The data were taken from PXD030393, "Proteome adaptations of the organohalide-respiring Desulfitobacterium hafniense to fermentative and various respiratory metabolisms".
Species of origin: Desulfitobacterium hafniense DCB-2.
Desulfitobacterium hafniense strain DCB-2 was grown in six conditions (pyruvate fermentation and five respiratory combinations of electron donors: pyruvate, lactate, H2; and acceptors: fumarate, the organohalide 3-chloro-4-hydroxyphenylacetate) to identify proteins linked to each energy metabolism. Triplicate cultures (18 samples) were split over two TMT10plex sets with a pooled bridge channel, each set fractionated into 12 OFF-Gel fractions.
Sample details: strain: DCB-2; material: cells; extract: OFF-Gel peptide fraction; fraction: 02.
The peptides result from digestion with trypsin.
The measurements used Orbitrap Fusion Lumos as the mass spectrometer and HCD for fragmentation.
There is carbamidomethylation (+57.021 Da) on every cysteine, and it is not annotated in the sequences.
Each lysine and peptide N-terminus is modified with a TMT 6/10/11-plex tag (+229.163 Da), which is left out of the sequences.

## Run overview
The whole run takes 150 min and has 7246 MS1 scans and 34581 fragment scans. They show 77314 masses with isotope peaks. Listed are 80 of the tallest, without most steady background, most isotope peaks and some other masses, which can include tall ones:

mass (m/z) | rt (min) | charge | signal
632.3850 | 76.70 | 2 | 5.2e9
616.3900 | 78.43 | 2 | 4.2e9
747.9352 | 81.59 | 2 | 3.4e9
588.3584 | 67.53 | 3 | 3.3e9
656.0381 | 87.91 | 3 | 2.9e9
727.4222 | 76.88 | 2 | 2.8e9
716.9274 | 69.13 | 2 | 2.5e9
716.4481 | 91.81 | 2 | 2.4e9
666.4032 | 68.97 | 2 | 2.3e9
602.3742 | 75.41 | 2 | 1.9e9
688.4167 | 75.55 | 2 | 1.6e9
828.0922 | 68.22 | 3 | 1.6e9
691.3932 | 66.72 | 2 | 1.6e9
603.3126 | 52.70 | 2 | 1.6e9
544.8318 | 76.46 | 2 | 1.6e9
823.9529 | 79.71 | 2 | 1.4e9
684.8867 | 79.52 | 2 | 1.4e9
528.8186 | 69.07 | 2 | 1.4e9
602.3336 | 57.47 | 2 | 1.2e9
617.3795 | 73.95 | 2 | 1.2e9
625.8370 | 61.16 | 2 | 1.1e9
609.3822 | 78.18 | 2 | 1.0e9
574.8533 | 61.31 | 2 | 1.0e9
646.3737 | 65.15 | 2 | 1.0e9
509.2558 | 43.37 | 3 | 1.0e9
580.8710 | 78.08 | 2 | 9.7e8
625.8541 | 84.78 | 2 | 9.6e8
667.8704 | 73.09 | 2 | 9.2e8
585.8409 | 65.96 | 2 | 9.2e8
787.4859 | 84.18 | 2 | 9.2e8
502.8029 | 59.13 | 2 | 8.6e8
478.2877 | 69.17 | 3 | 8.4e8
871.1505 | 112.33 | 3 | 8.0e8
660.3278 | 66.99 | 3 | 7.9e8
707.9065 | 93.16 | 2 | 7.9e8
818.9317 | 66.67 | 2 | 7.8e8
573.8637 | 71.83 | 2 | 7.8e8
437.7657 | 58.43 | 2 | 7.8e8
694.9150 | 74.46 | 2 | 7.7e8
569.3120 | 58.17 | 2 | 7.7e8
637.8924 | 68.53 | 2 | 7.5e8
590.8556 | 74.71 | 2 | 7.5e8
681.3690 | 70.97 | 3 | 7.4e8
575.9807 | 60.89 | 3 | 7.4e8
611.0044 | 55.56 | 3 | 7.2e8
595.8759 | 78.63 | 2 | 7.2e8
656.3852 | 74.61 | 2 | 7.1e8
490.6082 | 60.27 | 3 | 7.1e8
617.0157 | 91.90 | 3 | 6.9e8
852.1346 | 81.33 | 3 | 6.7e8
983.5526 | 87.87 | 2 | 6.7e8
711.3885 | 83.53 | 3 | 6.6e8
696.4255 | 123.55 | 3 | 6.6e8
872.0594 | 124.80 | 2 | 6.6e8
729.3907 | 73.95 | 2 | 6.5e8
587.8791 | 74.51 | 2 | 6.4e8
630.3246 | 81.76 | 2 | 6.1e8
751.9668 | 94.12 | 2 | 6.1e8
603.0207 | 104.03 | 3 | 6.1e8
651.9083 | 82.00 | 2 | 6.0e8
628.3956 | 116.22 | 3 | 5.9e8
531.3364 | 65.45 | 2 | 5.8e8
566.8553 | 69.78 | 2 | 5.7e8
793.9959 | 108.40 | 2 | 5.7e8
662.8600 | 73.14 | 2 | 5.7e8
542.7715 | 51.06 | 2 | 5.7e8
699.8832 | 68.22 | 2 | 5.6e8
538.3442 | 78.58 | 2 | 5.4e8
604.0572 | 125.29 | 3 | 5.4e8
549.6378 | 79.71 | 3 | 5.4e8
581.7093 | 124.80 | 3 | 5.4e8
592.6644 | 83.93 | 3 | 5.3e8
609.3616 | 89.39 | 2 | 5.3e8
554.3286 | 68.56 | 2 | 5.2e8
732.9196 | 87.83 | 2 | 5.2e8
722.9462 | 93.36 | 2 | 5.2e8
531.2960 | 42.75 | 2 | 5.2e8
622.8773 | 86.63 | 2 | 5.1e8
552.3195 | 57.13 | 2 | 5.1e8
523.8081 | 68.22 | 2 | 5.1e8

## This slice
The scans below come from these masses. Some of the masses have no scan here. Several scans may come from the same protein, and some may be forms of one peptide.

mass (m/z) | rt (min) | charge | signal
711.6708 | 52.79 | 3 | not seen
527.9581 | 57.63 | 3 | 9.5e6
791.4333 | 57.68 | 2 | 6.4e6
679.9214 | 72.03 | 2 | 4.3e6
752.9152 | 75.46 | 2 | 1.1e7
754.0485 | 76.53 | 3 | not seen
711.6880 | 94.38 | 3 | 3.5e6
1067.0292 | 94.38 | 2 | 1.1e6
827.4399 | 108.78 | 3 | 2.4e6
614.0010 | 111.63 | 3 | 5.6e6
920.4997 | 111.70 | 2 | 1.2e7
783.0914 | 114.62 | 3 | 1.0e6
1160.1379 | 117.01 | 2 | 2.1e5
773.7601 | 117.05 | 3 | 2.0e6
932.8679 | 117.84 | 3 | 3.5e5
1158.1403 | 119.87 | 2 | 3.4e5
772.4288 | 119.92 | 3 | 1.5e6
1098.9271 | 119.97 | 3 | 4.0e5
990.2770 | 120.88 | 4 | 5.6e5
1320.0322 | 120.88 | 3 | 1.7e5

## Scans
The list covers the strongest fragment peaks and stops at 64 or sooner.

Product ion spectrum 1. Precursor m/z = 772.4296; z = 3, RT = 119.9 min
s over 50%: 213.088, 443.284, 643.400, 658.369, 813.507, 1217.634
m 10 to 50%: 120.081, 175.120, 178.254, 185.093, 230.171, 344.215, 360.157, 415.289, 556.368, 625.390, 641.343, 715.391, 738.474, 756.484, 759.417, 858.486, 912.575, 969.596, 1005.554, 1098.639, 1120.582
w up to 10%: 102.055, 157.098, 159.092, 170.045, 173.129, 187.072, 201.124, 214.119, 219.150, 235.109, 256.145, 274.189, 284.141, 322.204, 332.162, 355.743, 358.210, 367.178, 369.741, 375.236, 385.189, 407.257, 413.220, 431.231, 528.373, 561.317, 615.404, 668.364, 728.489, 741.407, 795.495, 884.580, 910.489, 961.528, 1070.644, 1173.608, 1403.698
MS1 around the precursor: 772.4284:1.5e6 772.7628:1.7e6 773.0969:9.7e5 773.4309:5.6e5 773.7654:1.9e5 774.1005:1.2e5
Annotation: 175.120 (y1) | 274.189 (y2) | 375.236 (y3) | 561.317 (y4) | 658.369 (y5) | 759.417 (y6) | 858.486 (y7) | 1005.554 (y8) | 1120.582 (y9) | 1217.634 (y10) | 1403.698 (y12) | 344.215 (b1) | 443.284 (b2) | 556.368 (b3) | 643.400 (b4) | 756.484 (b5) | 813.507 (b6) | 912.575 (b7) | 969.596 (b8) | 1098.639 (b9) | 358.210 (y3-NH3) | 641.343 (y5-NH3) | 741.407 (y6-H2O) | 625.390 (b4-H2O) | 738.474 (b5-H2O) | 795.495 (b6-H2O) | 415.289 (a2) | 528.373 (a3) | 615.404 (a4) | 728.489 (a5) | 884.580 (a7) | 1070.644 (a9) | 157.098 (internal-GV) | 173.129 (internal-IS-CO) | 185.093 (internal-PD-CO) | 187.072 (internal-GE) | 201.124 (internal-IS) | 213.088 (internal-PD) | 214.119 (internal-GVG) | 256.145 (internal-PW-CO) | 284.141 (internal-PW) | 360.157 (internal-PDF) | 367.178 (internal-TPW-H2O) | 385.189 (internal-TPW) | 102.055 (E immonium) | 120.081 (F immonium) | 159.092 (W immonium) | 230.171 (intact tag)
Possible sequences:
* NVISLGVGEPDFVTPWTVR	high
Protein: Aminotransferase (Dhaf_2403, B8FTJ7)

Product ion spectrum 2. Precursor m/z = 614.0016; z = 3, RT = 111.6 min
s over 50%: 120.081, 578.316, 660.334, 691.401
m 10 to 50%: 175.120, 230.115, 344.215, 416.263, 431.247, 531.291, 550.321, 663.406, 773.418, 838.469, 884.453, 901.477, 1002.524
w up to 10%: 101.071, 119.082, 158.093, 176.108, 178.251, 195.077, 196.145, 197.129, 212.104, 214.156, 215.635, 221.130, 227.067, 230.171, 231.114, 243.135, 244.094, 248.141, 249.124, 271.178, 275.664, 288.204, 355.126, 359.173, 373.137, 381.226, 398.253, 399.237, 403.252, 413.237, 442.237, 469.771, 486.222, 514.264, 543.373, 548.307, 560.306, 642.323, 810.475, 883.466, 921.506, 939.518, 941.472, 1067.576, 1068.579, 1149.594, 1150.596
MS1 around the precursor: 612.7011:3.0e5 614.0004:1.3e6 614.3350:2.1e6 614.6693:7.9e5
Annotation: 175.120 (y1) | 288.204 (y2) | 416.263 (y3) | 531.291 (y4) | 660.334 (y5) | 773.418 (y6) | 901.477 (y7) | 1002.524 (y8) | 1149.594 (y9) | 344.215 (b1) | 431.247 (b2) | 578.316 (b3) | 691.401 (b4) | 838.469 (b5) | 939.518 (b6) | 1067.576 (b7) | 158.093 (y1-NH3) | 271.178 (y2-NH3) | 398.253 (y3-H2O) | 399.237 (y3-NH3) | 514.264 (y4-NH3) | 642.323 (y5-H2O) | 883.466 (y7-H2O) | 884.453 (y7-NH3) | 442.237 (y7-H2O^2+) | 413.237 (b2-H2O) | 560.306 (b3-H2O) | 921.506 (b6-H2O) | 403.252 (a2) | 550.321 (a3) | 663.406 (a4) | 810.475 (a5) | 212.104 (internal-TQ-H2O) | 221.130 (internal-FT-CO) | 230.115 (internal-TQ) | 231.114 (internal-FT-H2O) | 243.135 (internal-IE) | 244.094 (internal-DQ) | 249.124 (internal-FT) | 355.126 (internal-EDQ-H2O) | 373.137 (internal-EDQ) | 486.222 (internal-QIED) | 101.071 (Q immonium) | 120.081 (F immonium) | 230.171 (intact tag) | 1150.596 (y9 M+1)
Possible sequences:
* NSFLFTQIEDQLR	high
Protein: ParB-like partition protein (Dhaf_4953, B8G0K9)

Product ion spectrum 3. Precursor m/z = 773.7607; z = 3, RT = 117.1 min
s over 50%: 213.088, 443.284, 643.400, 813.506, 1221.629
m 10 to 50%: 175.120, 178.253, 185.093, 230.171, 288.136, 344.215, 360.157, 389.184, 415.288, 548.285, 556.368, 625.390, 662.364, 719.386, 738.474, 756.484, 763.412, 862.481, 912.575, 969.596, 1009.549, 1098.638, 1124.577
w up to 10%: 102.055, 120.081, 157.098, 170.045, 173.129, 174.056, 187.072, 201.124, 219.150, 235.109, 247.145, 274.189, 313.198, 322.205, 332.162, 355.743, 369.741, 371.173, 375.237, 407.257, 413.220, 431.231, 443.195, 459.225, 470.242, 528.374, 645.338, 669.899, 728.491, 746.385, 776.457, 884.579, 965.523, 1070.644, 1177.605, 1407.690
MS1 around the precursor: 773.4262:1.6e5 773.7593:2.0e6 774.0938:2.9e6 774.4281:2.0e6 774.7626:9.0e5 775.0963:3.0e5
Against scan 1, this peptide measures about 3.99 Da heavier. Shared peaks include that scan's b5, b6, b7, b8, b9, y1, y2 and y3. Shifted by that mass: scan 1's y5 to 662.364, y6 to 763.412, y7 to 862.481, y8 to 1009.549, y9 to 1124.577.
Annotation: 175.120 (y1) | 274.189 (y2) | 375.237 (y3) | 662.364 (y5) | 763.412 (y6) | 862.481 (y7) | 1009.549 (y8) | 1124.577 (y9) | 1221.629 (y10) | 1407.690 (y12) | 344.215 (b1) | 443.284 (b2) | 556.368 (b3) | 643.400 (b4) | 756.484 (b5) | 813.506 (b6) | 912.575 (b7) | 969.596 (b8) | 1098.638 (b9) | 548.285 (y4-NH3) | 645.338 (y5-NH3) | 746.385 (y6-NH3) | 625.390 (b4-H2O) | 738.474 (b5-H2O) | 415.288 (a2) | 528.374 (a3) | 728.491 (a5) | 884.579 (a7) | 1070.644 (a9) | 157.098 (internal-GV) | 173.129 (internal-IS-CO) | 185.093 (internal-PD-CO) | 187.072 (internal-GE) | 201.124 (internal-IS) | 213.088 (internal-PD) | 219.150 (internal-FV-CO) | 247.145 (internal-FV) | 288.136 (internal-PW[Trp->Kynurenin]) | 360.157 (internal-PDF) | 371.173 (internal-TPW[Trp->Kynurenin]-H2O) | 389.184 (internal-TPW[Trp->Kynurenin]) | 459.225 (internal-PDFV) | 102.055 (E immonium) | 120.081 (F immonium) | 230.171 (intact tag)
Possible sequences:
* NVISLGVGEPDFVTPW[Trp->Kynurenin]TVR	fairly high
Protein: Aminotransferase (Dhaf_2403, B8FTJ7)

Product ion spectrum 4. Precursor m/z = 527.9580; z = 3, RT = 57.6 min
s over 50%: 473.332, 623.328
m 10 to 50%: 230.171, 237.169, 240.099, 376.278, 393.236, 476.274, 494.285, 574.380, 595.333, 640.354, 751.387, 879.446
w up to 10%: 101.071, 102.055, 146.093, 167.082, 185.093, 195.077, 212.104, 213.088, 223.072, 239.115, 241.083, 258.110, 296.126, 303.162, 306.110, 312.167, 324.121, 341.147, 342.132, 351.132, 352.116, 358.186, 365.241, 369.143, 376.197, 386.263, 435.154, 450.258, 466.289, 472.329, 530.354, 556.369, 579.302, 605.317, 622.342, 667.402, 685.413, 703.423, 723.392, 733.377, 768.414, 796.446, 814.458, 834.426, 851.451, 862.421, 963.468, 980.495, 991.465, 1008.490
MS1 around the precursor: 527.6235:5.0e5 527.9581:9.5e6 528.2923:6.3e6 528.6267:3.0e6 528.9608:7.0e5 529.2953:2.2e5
Annotation: 376.278 (y1) | 473.332 (y2) | 237.169 (y2^2+) | 574.380 (y3) | 703.423 (y4) | 393.236 (b1) | 494.285 (b2) | 623.328 (b3) | 751.387 (b4) | 879.446 (b5) | 1008.490 (b6) | 556.369 (y3-H2O) | 685.413 (y4-H2O) | 814.458 (y5-NH3) | 476.274 (b2-H2O) | 605.317 (b3-H2O) | 733.377 (b4-H2O) | 862.421 (b5-NH3) | 991.465 (b6-NH3) | 365.241 (a1) | 466.289 (a2) | 595.333 (a3) | 723.392 (a4) | 851.451 (a5) | 980.495 (a6) | 240.099 (internal-EQ-H2O) | 258.110 (internal-EQ) | 101.071 (Q immonium) | 102.055 (E immonium) | 230.171 (intact tag)
Possible sequences:
* YTEQQETPK	high
Protein: ParB-like partition protein (Dhaf_4953, B8G0K9)

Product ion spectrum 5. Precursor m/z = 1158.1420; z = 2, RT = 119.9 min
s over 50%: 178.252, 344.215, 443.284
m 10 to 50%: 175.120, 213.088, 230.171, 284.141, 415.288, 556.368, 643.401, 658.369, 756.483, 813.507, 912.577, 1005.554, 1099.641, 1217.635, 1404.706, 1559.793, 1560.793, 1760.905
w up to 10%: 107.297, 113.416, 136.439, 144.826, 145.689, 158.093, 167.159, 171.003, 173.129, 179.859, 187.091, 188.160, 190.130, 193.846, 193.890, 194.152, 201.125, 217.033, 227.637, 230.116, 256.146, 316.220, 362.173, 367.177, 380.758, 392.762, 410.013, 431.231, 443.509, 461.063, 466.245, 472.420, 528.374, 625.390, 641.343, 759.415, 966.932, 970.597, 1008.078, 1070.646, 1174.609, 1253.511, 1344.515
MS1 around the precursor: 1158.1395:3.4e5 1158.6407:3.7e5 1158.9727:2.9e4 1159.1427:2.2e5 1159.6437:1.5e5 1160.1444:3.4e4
Same neutral mass as scan 1, in a different charge state and at about the same time. Shared peaks include that scan's b5, b6, b7, y1, y5, y6, y8 and y10.
Annotation: 175.120 (y1) | 658.369 (y5) | 759.415 (y6) | 1005.554 (y8) | 1217.635 (y10) | 1559.793 (y14) | 344.215 (b1) | 443.284 (b2) | 556.368 (b3) | 643.401 (b4) | 756.483 (b5) | 813.507 (b6) | 912.577 (b7) | 158.093 (y1-NH3) | 641.343 (y5-NH3) | 625.390 (b4-H2O) | 316.220 (a1) | 415.288 (a2) | 528.374 (a3) | 173.129 (internal-IS-CO) | 201.125 (internal-IS) | 213.088 (internal-PD) | 256.146 (internal-PW-CO) | 284.141 (internal-PW) | 362.173 (internal-DFV) | 230.171 (intact tag) | 1560.793 (y14 M+1)
Possible sequences:
* NVISLGVGEPDFVTPWTVR	high
Protein: Aminotransferase (Dhaf_2403, B8FTJ7)

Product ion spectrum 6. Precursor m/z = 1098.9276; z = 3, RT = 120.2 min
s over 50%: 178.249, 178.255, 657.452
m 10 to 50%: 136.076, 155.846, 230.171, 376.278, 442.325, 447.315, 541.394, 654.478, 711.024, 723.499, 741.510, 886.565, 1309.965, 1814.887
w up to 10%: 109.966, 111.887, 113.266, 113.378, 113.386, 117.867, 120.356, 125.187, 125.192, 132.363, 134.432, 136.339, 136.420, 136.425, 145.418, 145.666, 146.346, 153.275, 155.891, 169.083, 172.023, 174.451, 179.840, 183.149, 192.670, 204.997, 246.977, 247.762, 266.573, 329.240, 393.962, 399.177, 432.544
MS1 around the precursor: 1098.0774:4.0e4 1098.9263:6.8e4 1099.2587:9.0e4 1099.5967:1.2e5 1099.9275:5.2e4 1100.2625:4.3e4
Annotation: 376.278 (y1) | 447.315 (y2) | 657.452 (y4) | 329.240 (b1) | 442.325 (b2) | 541.394 (b3) | 654.478 (b4) | 741.510 (b5) | 723.499 (b5-H2O) | 886.565 (b6-H2O) | 136.076 (Y immonium) | 230.171 (intact tag)
Possible sequences:
* VLVLSYPNNPTGAIM[Oxidation]TWEDYQPIAK	fairly high
Protein: Aminotransferase (Dhaf_2403, B8FTJ7)

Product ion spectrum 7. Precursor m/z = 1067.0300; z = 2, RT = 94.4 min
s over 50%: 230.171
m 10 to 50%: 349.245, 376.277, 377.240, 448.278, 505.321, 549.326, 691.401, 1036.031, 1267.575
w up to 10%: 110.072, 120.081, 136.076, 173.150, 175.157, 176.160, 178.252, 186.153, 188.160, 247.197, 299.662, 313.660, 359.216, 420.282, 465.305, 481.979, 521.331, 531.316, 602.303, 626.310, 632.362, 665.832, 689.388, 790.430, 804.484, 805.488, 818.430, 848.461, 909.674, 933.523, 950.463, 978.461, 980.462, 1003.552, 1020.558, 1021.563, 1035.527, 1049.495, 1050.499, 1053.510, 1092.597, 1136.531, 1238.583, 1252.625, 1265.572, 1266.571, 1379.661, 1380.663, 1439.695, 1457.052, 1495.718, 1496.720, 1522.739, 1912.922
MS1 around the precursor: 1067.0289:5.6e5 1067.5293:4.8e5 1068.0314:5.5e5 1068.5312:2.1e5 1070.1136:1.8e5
Annotation: 376.277 (y1) | 505.321 (y2) | 691.401 (y3) | 804.484 (y4) | 933.523 (y5) | 1020.558 (y6) | 1380.663 (y9) | 377.240 (b1) | 448.278 (b2) | 549.326 (b3) | 531.316 (b3-H2O) | 632.362 (b4-CH4SO) | 689.388 (b5-CH4SO) | 818.430 (b6-CH4SO) | 978.461 (b7-CH4SO) | 1049.495 (b8-CH4SO) | 1136.531 (b9-CH4SO) | 1265.572 (b10-CH4SO) | 349.245 (a1) | 420.282 (a2) | 521.331 (a3) | 120.081 (F immonium) | 230.171 (intact tag) | 805.488 (y4 M+1) | 1021.563 (y6 M+1) | 1050.499 (b8-CH4SO M+1)
Possible sequences:
* FATM[Oxidation]GECASELWEK	high
Protein: Alkylhydroperoxidase like protein, AhpD family (Dhaf_3862, B8FS90)

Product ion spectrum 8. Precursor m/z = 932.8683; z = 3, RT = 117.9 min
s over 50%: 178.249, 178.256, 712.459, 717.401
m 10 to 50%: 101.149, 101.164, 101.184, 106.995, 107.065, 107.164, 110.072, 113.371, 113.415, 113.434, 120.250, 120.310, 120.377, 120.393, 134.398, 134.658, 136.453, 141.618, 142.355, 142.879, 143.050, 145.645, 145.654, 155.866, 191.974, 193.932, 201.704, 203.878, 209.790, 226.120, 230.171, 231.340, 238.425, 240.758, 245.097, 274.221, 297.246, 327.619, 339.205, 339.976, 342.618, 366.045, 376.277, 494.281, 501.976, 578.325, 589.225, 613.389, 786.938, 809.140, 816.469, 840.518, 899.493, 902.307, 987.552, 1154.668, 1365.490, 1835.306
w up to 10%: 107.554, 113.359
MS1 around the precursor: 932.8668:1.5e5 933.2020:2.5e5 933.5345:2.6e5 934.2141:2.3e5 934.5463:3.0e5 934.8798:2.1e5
Annotation: 376.277 (y1) | 717.401 (y4) | 816.469 (y5) | 1154.668 (y8) | 613.389 (b5) | 712.459 (b6) | 840.518 (b7) | 987.552 (b8) | 339.205 (internal-IPQ) | 230.171 (intact tag)
Possible sequences:
* ALGAAVQM[Oxidation]PAVGAFIPQLVPEDK	fairly high
Protein: Major facilitator superfamily MFS_1 (Dhaf_1114, B8FZV0)

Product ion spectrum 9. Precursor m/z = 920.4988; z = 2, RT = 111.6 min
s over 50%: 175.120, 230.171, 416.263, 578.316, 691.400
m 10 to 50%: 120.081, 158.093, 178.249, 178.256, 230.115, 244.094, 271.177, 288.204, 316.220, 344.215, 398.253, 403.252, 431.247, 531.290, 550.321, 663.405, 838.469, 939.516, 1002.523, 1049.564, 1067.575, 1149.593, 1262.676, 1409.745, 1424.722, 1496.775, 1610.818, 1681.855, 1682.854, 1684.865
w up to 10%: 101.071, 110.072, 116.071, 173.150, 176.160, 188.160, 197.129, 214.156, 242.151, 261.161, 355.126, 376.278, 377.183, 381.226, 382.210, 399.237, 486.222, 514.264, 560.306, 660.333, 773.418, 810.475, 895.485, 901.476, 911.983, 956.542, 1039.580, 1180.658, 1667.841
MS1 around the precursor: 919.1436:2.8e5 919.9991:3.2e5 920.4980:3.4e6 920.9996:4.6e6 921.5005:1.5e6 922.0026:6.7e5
The same neutral mass as scan 2, in a different charge state and at about the same time. Recurring here: that scan's y2, y3, y4, y5, y6, y7, y8 and y9.
Annotation: 175.120 (y1) | 288.204 (y2) | 416.263 (y3) | 531.290 (y4) | 660.333 (y5) | 773.418 (y6) | 901.476 (y7) | 1002.523 (y8) | 1149.593 (y9) | 1262.676 (y10) | 1409.745 (y11) | 1496.775 (y12) | 344.215 (b1) | 431.247 (b2) | 578.316 (b3) | 691.400 (b4) | 838.469 (b5) | 939.516 (b6) | 1067.575 (b7) | 1180.658 (b8) | 1424.722 (b10) | 158.093 (y1-NH3) | 271.177 (y2-NH3) | 398.253 (y3-H2O) | 399.237 (y3-NH3) | 514.264 (y4-NH3) | 560.306 (b3-H2O) | 1049.564 (b7-H2O) | 316.220 (a1) | 403.252 (a2) | 550.321 (a3) | 663.405 (a4) | 810.475 (a5) | 1039.580 (a7) | 911.983 (prec-NH3^2+) | 214.156 (internal-QI-CO) | 230.115 (internal-TQ) | 242.151 (internal-QI) | 244.094 (internal-DQ) | 261.161 (internal-FL) | 377.183 (internal-FTQ) | 486.222 (internal-QIED) | 101.071 (Q immonium) | 120.081 (F immonium) | 230.171 (intact tag)
Possible sequences:
* NSFLFTQIEDQLR	high
Protein: ParB-like partition protein (Dhaf_4953, B8G0K9)

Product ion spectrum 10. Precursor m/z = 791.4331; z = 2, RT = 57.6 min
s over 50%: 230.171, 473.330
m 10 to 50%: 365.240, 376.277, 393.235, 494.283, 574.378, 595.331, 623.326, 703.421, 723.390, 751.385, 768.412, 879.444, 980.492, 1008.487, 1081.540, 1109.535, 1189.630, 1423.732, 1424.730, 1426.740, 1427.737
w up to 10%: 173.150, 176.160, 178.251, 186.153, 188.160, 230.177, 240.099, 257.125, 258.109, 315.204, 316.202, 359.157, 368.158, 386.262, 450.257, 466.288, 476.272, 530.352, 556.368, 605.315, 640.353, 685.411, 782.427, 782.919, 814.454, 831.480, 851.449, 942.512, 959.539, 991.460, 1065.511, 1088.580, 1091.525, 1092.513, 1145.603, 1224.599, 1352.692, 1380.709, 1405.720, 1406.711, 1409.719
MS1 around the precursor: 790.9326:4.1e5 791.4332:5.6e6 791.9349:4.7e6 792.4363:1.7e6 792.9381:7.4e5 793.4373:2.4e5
Same neutral mass as scan 4, at another charge and at about the same time. Recurring here: scan 4's b3, b4, b5, b6, y1, y2, y3 and y4.
Annotation: 376.277 (y1) | 473.330 (y2) | 574.378 (y3) | 703.421 (y4) | 831.480 (y5) | 959.539 (y6) | 1088.580 (y7) | 1189.630 (y8) | 393.235 (b1) | 494.283 (b2) | 623.326 (b3) | 751.385 (b4) | 879.444 (b5) | 1008.487 (b6) | 1109.535 (b7) | 556.368 (y3-H2O) | 685.411 (y4-H2O) | 814.454 (y5-NH3) | 942.512 (y6-NH3) | 476.272 (b2-H2O) | 605.315 (b3-H2O) | 991.460 (b6-NH3) | 1091.525 (b7-H2O) | 1092.513 (b7-NH3) | 365.240 (a1) | 466.288 (a2) | 595.331 (a3) | 723.390 (a4) | 851.449 (a5) | 980.492 (a6) | 1081.540 (a7) | 782.427 (prec-H2O^2+) | 782.919 (prec-NH3^2+) | 240.099 (internal-EQ-H2O) | 257.125 (internal-QQ) | 258.109 (internal-EQ) | 359.157 (internal-TEQ) | 230.171 (intact tag)
Possible sequences:
* YTEQQETPK	high
Protein: ParB-like partition protein (Dhaf_4953, B8G0K9)

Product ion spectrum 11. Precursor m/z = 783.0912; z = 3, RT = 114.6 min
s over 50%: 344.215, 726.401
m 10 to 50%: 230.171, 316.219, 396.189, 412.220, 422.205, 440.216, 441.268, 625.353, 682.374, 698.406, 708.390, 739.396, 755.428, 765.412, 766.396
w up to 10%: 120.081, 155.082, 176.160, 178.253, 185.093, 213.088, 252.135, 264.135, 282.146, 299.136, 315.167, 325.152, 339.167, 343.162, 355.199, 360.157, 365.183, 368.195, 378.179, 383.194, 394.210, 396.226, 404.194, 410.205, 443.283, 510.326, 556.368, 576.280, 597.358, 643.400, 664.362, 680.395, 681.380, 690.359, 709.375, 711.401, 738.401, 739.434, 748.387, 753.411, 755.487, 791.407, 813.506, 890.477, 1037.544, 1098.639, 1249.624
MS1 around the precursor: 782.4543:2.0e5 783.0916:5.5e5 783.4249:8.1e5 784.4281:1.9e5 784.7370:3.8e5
Against scan 5, the neutral mass is about 31.98 Da heavier. Shared peaks include scan 5's b1, b2, b3, b4 and b6. Moved by the same mass: that scan's y5 to 690.359, y6 to 791.407, y8 to 1037.544, y10 to 1249.624.
Annotation: 690.359 (y5) | 791.407 (y6) | 890.477 (y7) | 1037.544 (y8) | 1249.624 (y10) | 344.215 (b1) | 443.283 (b2) | 556.368 (b3) | 643.400 (b4) | 813.506 (b6) | 1098.639 (b9) | 576.280 (y4-NH3) | 316.219 (a1) | 343.162 (internal-GVGE) | 360.157 (internal-PDF) | 383.194 (internal-VGEP) | 120.081 (F immonium) | 230.171 (intact tag)
Possible sequences:
* NVISLGVGEPDFVTPW[Dioxidation]TVR	fairly high
Protein: Aminotransferase (Dhaf_2403, B8FTJ7)

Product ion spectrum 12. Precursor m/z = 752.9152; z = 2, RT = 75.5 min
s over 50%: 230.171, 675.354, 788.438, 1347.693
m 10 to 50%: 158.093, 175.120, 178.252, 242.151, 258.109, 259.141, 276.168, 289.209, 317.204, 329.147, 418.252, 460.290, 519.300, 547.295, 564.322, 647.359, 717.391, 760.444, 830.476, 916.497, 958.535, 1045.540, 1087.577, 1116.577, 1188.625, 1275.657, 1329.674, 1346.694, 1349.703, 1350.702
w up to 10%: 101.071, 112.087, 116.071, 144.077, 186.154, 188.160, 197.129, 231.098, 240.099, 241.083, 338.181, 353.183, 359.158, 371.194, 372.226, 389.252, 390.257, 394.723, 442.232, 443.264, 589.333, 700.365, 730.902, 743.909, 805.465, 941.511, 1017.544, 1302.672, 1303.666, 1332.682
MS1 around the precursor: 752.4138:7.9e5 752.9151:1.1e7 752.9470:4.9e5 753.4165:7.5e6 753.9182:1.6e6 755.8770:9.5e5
Annotation: 175.120 (y1) | 276.168 (y2) | 389.252 (y3) | 460.290 (y4) | 589.333 (y5) | 717.391 (y6) | 830.476 (y7) | 958.535 (y8) | 1087.577 (y9) | 1188.625 (y10) | 317.204 (b1) | 418.252 (b2) | 547.295 (b3) | 675.354 (b4) | 788.438 (b5) | 916.497 (b6) | 1045.540 (b7) | 1116.577 (b8) | 158.093 (y1-NH3) | 259.141 (y2-NH3) | 372.226 (y3-NH3) | 443.264 (y4-NH3) | 700.365 (y6-NH3) | 941.511 (y8-NH3) | 289.209 (a1) | 390.257 (a2) | 519.300 (a3) | 647.359 (a4) | 760.444 (a5) | 1017.544 (a7) | 743.909 (prec-H2O^2+) | 231.098 (internal-TE) | 240.099 (internal-EQ-H2O) | 242.151 (internal-QI) | 258.109 (internal-EQ) | 329.147 (internal-QEA) | 353.183 (internal-EQI-H2O) | 359.158 (internal-TEQ) | 371.194 (internal-EQI) | 442.232 (internal-IQEA) | 101.071 (Q immonium) | 112.087 (R-NH3 immonium) | 230.171 (intact tag)
Possible sequences:
* STEQIQEALTR	high
Protein: Aminotransferase (Dhaf_2403, B8FTJ7)

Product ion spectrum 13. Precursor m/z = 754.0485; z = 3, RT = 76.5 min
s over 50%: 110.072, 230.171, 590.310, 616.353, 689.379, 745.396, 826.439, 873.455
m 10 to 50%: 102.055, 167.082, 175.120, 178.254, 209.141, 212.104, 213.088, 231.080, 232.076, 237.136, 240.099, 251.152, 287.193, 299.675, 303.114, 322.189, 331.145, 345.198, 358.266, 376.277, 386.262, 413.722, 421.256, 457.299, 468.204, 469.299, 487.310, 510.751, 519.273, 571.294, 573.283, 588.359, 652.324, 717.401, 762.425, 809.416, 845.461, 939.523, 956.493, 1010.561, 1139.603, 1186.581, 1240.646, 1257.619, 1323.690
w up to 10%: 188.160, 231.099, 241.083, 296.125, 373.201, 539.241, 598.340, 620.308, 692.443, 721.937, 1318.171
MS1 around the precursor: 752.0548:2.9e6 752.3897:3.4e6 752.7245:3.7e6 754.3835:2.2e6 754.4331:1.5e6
Annotation: 175.120 (y1) | 519.273 (y4) | 590.310 (y5) | 689.379 (y6) | 826.439 (y7) | 413.722 (y7^2+) | 939.523 (y8) | 1010.561 (y9) | 1139.603 (y10) | 1240.646 (y11) | 287.193 (b1) | 386.262 (b2) | 487.310 (b3) | 616.353 (b4) | 745.396 (b5) | 873.455 (b6) | 573.283 (y5-NH3) | 809.416 (y7-NH3) | 1323.690 (y12-CH4SO) | 469.299 (b3-H2O) | 598.340 (b4-H2O) | 956.493 (b7-CH4SO) | 1186.581 (b9-CH4SO) | 1257.619 (b10-CH4SO) | 358.266 (a2) | 588.359 (a4) | 717.401 (a5) | 845.461 (a6) | 209.141 (internal-HV-CO) | 213.088 (internal-TE-H2O) | 231.099 (internal-TE) | 232.076 (internal-AC) | 237.136 (internal-HV) | 251.152 (internal-IH) | 303.114 (internal-ACA) | 322.189 (internal-AIH) | 331.145 (internal-VAC) | 421.256 (internal-AIHV) | 468.204 (internal-HVAC) | 102.055 (E immonium) | 110.072 (H immonium) | 230.171 (intact tag)
Possible sequences:
* GVTEEQM[Oxidation]TEAIHVACAIR	high
Protein: Alkylhydroperoxidase like protein, AhpD family (Dhaf_3862, B8FS90)

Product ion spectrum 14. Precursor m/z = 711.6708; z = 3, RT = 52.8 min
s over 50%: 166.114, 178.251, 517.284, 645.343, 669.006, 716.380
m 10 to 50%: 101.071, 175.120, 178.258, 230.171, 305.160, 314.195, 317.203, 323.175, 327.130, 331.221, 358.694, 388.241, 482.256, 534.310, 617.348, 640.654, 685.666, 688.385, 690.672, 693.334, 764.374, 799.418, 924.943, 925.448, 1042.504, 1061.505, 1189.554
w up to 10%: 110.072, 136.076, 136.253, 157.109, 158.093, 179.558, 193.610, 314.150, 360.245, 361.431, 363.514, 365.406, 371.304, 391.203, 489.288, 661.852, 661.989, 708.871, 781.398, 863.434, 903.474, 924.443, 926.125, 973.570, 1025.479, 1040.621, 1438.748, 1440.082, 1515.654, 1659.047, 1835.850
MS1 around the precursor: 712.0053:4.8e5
Annotation: 175.120 (y1) | 331.221 (y2) | 166.114 (y2^2+) | 305.160 (y4^2+) | 781.398 (y6) | 391.203 (y6^2+) | 317.203 (b1) | 388.241 (b2) | 517.284 (b3) | 645.343 (b4) | 716.380 (b5) | 157.109 (y1-H2O) | 158.093 (y1-NH3) | 314.195 (y2-NH3) | 693.334 (y5-NH3) | 764.374 (y6-NH3) | 863.434 (y7-NH3) | 799.418 (b6-CH4SO) | 1042.504 (b8-CH4SO) | 360.245 (a2) | 489.288 (a3) | 617.348 (a4) | 688.385 (a5) | 101.071 (Q immonium) | 136.076 (Y immonium) | 230.171 (intact tag)
Possible sequences:
* SAEQAM[Oxidation]QDM[Oxidation]VATYDRR	high
Protein: Aminotransferase (Dhaf_2403, B8FTJ7)

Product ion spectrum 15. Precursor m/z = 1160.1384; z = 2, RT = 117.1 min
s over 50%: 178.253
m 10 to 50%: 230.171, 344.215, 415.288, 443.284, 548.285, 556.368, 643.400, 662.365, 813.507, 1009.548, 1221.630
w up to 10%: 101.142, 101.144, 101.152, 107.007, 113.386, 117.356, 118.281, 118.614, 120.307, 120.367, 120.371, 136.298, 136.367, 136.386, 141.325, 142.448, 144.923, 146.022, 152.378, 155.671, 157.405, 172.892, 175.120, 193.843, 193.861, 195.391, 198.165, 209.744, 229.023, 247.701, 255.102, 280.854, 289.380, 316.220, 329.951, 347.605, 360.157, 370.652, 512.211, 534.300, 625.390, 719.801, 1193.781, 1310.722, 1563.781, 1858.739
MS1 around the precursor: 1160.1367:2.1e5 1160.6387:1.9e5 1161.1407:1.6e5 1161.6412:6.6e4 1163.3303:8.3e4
Same neutral mass as scan 3, in a different charge state and at about the same time. Recurring here: that scan's b2, b3, b4, b6, y1, y5, y8 and y10.
Annotation: 175.120 (y1) | 662.365 (y5) | 1009.548 (y8) | 1221.630 (y10) | 1563.781 (y14) | 344.215 (b1) | 443.284 (b2) | 556.368 (b3) | 643.400 (b4) | 813.507 (b6) | 1310.722 (b11) | 548.285 (y4-NH3) | 625.390 (b4-H2O) | 316.220 (a1) | 415.288 (a2) | 360.157 (internal-PDF) | 230.171 (intact tag)
Possible sequences:
* NVISLGVGEPDFVTPW[Trp->Kynurenin]TVR	fairly high
Protein: Aminotransferase (Dhaf_2403, B8FTJ7)

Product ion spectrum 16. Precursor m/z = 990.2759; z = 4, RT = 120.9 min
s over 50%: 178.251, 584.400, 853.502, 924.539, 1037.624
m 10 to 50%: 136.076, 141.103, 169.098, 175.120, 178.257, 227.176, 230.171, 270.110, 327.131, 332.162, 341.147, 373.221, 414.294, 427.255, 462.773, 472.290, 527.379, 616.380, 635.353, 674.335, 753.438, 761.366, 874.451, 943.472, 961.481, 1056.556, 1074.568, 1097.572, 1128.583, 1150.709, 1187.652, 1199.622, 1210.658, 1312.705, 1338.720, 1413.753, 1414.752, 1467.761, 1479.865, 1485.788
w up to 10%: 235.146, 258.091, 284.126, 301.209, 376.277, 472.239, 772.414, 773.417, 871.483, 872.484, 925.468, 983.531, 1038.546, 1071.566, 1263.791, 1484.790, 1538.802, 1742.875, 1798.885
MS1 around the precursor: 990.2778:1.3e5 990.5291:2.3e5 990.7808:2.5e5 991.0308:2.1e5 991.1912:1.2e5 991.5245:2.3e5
Annotation: 175.120 (y1) | 373.221 (y3) | 472.290 (y4) | 635.353 (y5) | 772.414 (y6) | 871.483 (y7) | 1071.566 (y9) | 1128.583 (y10) | 1199.622 (y11) | 1312.705 (y12) | 1413.753 (y13) | 1484.790 (y14) | 1798.885 (y17) | 301.209 (b1) | 414.294 (b2) | 527.379 (b3) | 584.400 (b4) | 853.502 (b7) | 924.539 (b8) | 1037.624 (b9) | 1150.709 (b10) | 1263.791 (b11) | 1479.865 (b13) | 1467.761 (y14-NH3) | 141.103 (internal-PA-CO) | 169.098 (internal-PA) | 227.176 (internal-LL) | 258.091 (internal-PC) | 270.110 (internal-PGD) | 284.126 (internal-DPA) | 327.131 (internal-GPGD) | 332.162 (internal-PAY) | 341.147 (internal-PGDA) | 136.076 (Y immonium) | 230.171 (intact tag) | 872.484 (y7 M+1) | 1414.752 (y13 M+1) | 1485.788 (y14 M+1)
Possible sequences:
* ALLGPGDALLLTDPAYVSYGPCATLAGAEVHYVPTR	high
Protein: Aminotransferase (Dhaf_2403, B8FTJ7)

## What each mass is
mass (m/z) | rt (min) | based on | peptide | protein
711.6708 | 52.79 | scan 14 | SAEQAM[Oxidation]QDM[Oxidation]VATYDRR | Aminotransferase (B8FTJ7)
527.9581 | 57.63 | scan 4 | YTEQQETPK | ParB-like partition protein (B8G0K9)
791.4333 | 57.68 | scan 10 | YTEQQETPK | ParB-like partition protein (B8G0K9)
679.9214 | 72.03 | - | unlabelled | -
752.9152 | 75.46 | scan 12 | STEQIQEALTR | Aminotransferase (B8FTJ7)
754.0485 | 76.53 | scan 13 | GVTEEQM[Oxidation]TEAIHVACAIR | Alkylhydroperoxidase like protein, AhpD family (B8FS90)
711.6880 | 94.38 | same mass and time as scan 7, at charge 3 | FATM[Oxidation]GECASELWEK | Alkylhydroperoxidase like protein, AhpD family (B8FS90)
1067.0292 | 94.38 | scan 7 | FATM[Oxidation]GECASELWEK | Alkylhydroperoxidase like protein, AhpD family (B8FS90)
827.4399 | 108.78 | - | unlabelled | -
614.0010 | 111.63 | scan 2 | NSFLFTQIEDQLR | ParB-like partition protein (B8G0K9)
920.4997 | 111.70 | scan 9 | NSFLFTQIEDQLR | ParB-like partition protein (B8G0K9)
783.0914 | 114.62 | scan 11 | NVISLGVGEPDFVTPW[Dioxidation]TVR | Aminotransferase (B8FTJ7)
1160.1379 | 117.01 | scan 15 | NVISLGVGEPDFVTPW[Trp->Kynurenin]TVR | Aminotransferase (B8FTJ7)
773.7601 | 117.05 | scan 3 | NVISLGVGEPDFVTPW[Trp->Kynurenin]TVR | Aminotransferase (B8FTJ7)
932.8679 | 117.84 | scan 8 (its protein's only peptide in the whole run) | ALGAAVQM[Oxidation]PAVGAFIPQLVPEDK | Major facilitator superfamily MFS_1 (B8FZV0) (rests on one peptide)
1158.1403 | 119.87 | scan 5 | NVISLGVGEPDFVTPWTVR | Aminotransferase (B8FTJ7)
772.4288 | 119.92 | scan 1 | NVISLGVGEPDFVTPWTVR | Aminotransferase (B8FTJ7)
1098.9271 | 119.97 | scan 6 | VLVLSYPNNPTGAIM[Oxidation]TWEDYQPIAK | Aminotransferase (B8FTJ7)
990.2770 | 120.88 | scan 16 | ALLGPGDALLLTDPAYVSYGPCATLAGAEVHYVPTR | Aminotransferase (B8FTJ7)
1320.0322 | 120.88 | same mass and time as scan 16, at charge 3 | ALLGPGDALLLTDPAYVSYGPCATLAGAEVHYVPTR | Aminotransferase (B8FTJ7)

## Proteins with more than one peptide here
- Scans 1, 3, 5, 6, 11, 12, 14, 15 and 16: 5 peptides of Aminotransferase (Dhaf_2403, B8FTJ7). These scans cover residues 29-47, 108-143, 165-189, 281-296 and 367-377 of its 387 residues.
- Scans 2, 4, 9 and 10: 2 peptides of ParB-like partition protein (Dhaf_4953, B8G0K9). These scans cover residues 217-225 and 231-243 of its 283 residues.
- Scans 7 and 13: 2 peptides of Alkylhydroperoxidase like protein, AhpD family (Dhaf_3862, B8FS90). These scans cover residues 13-26 and 73-90 of its 110 residues.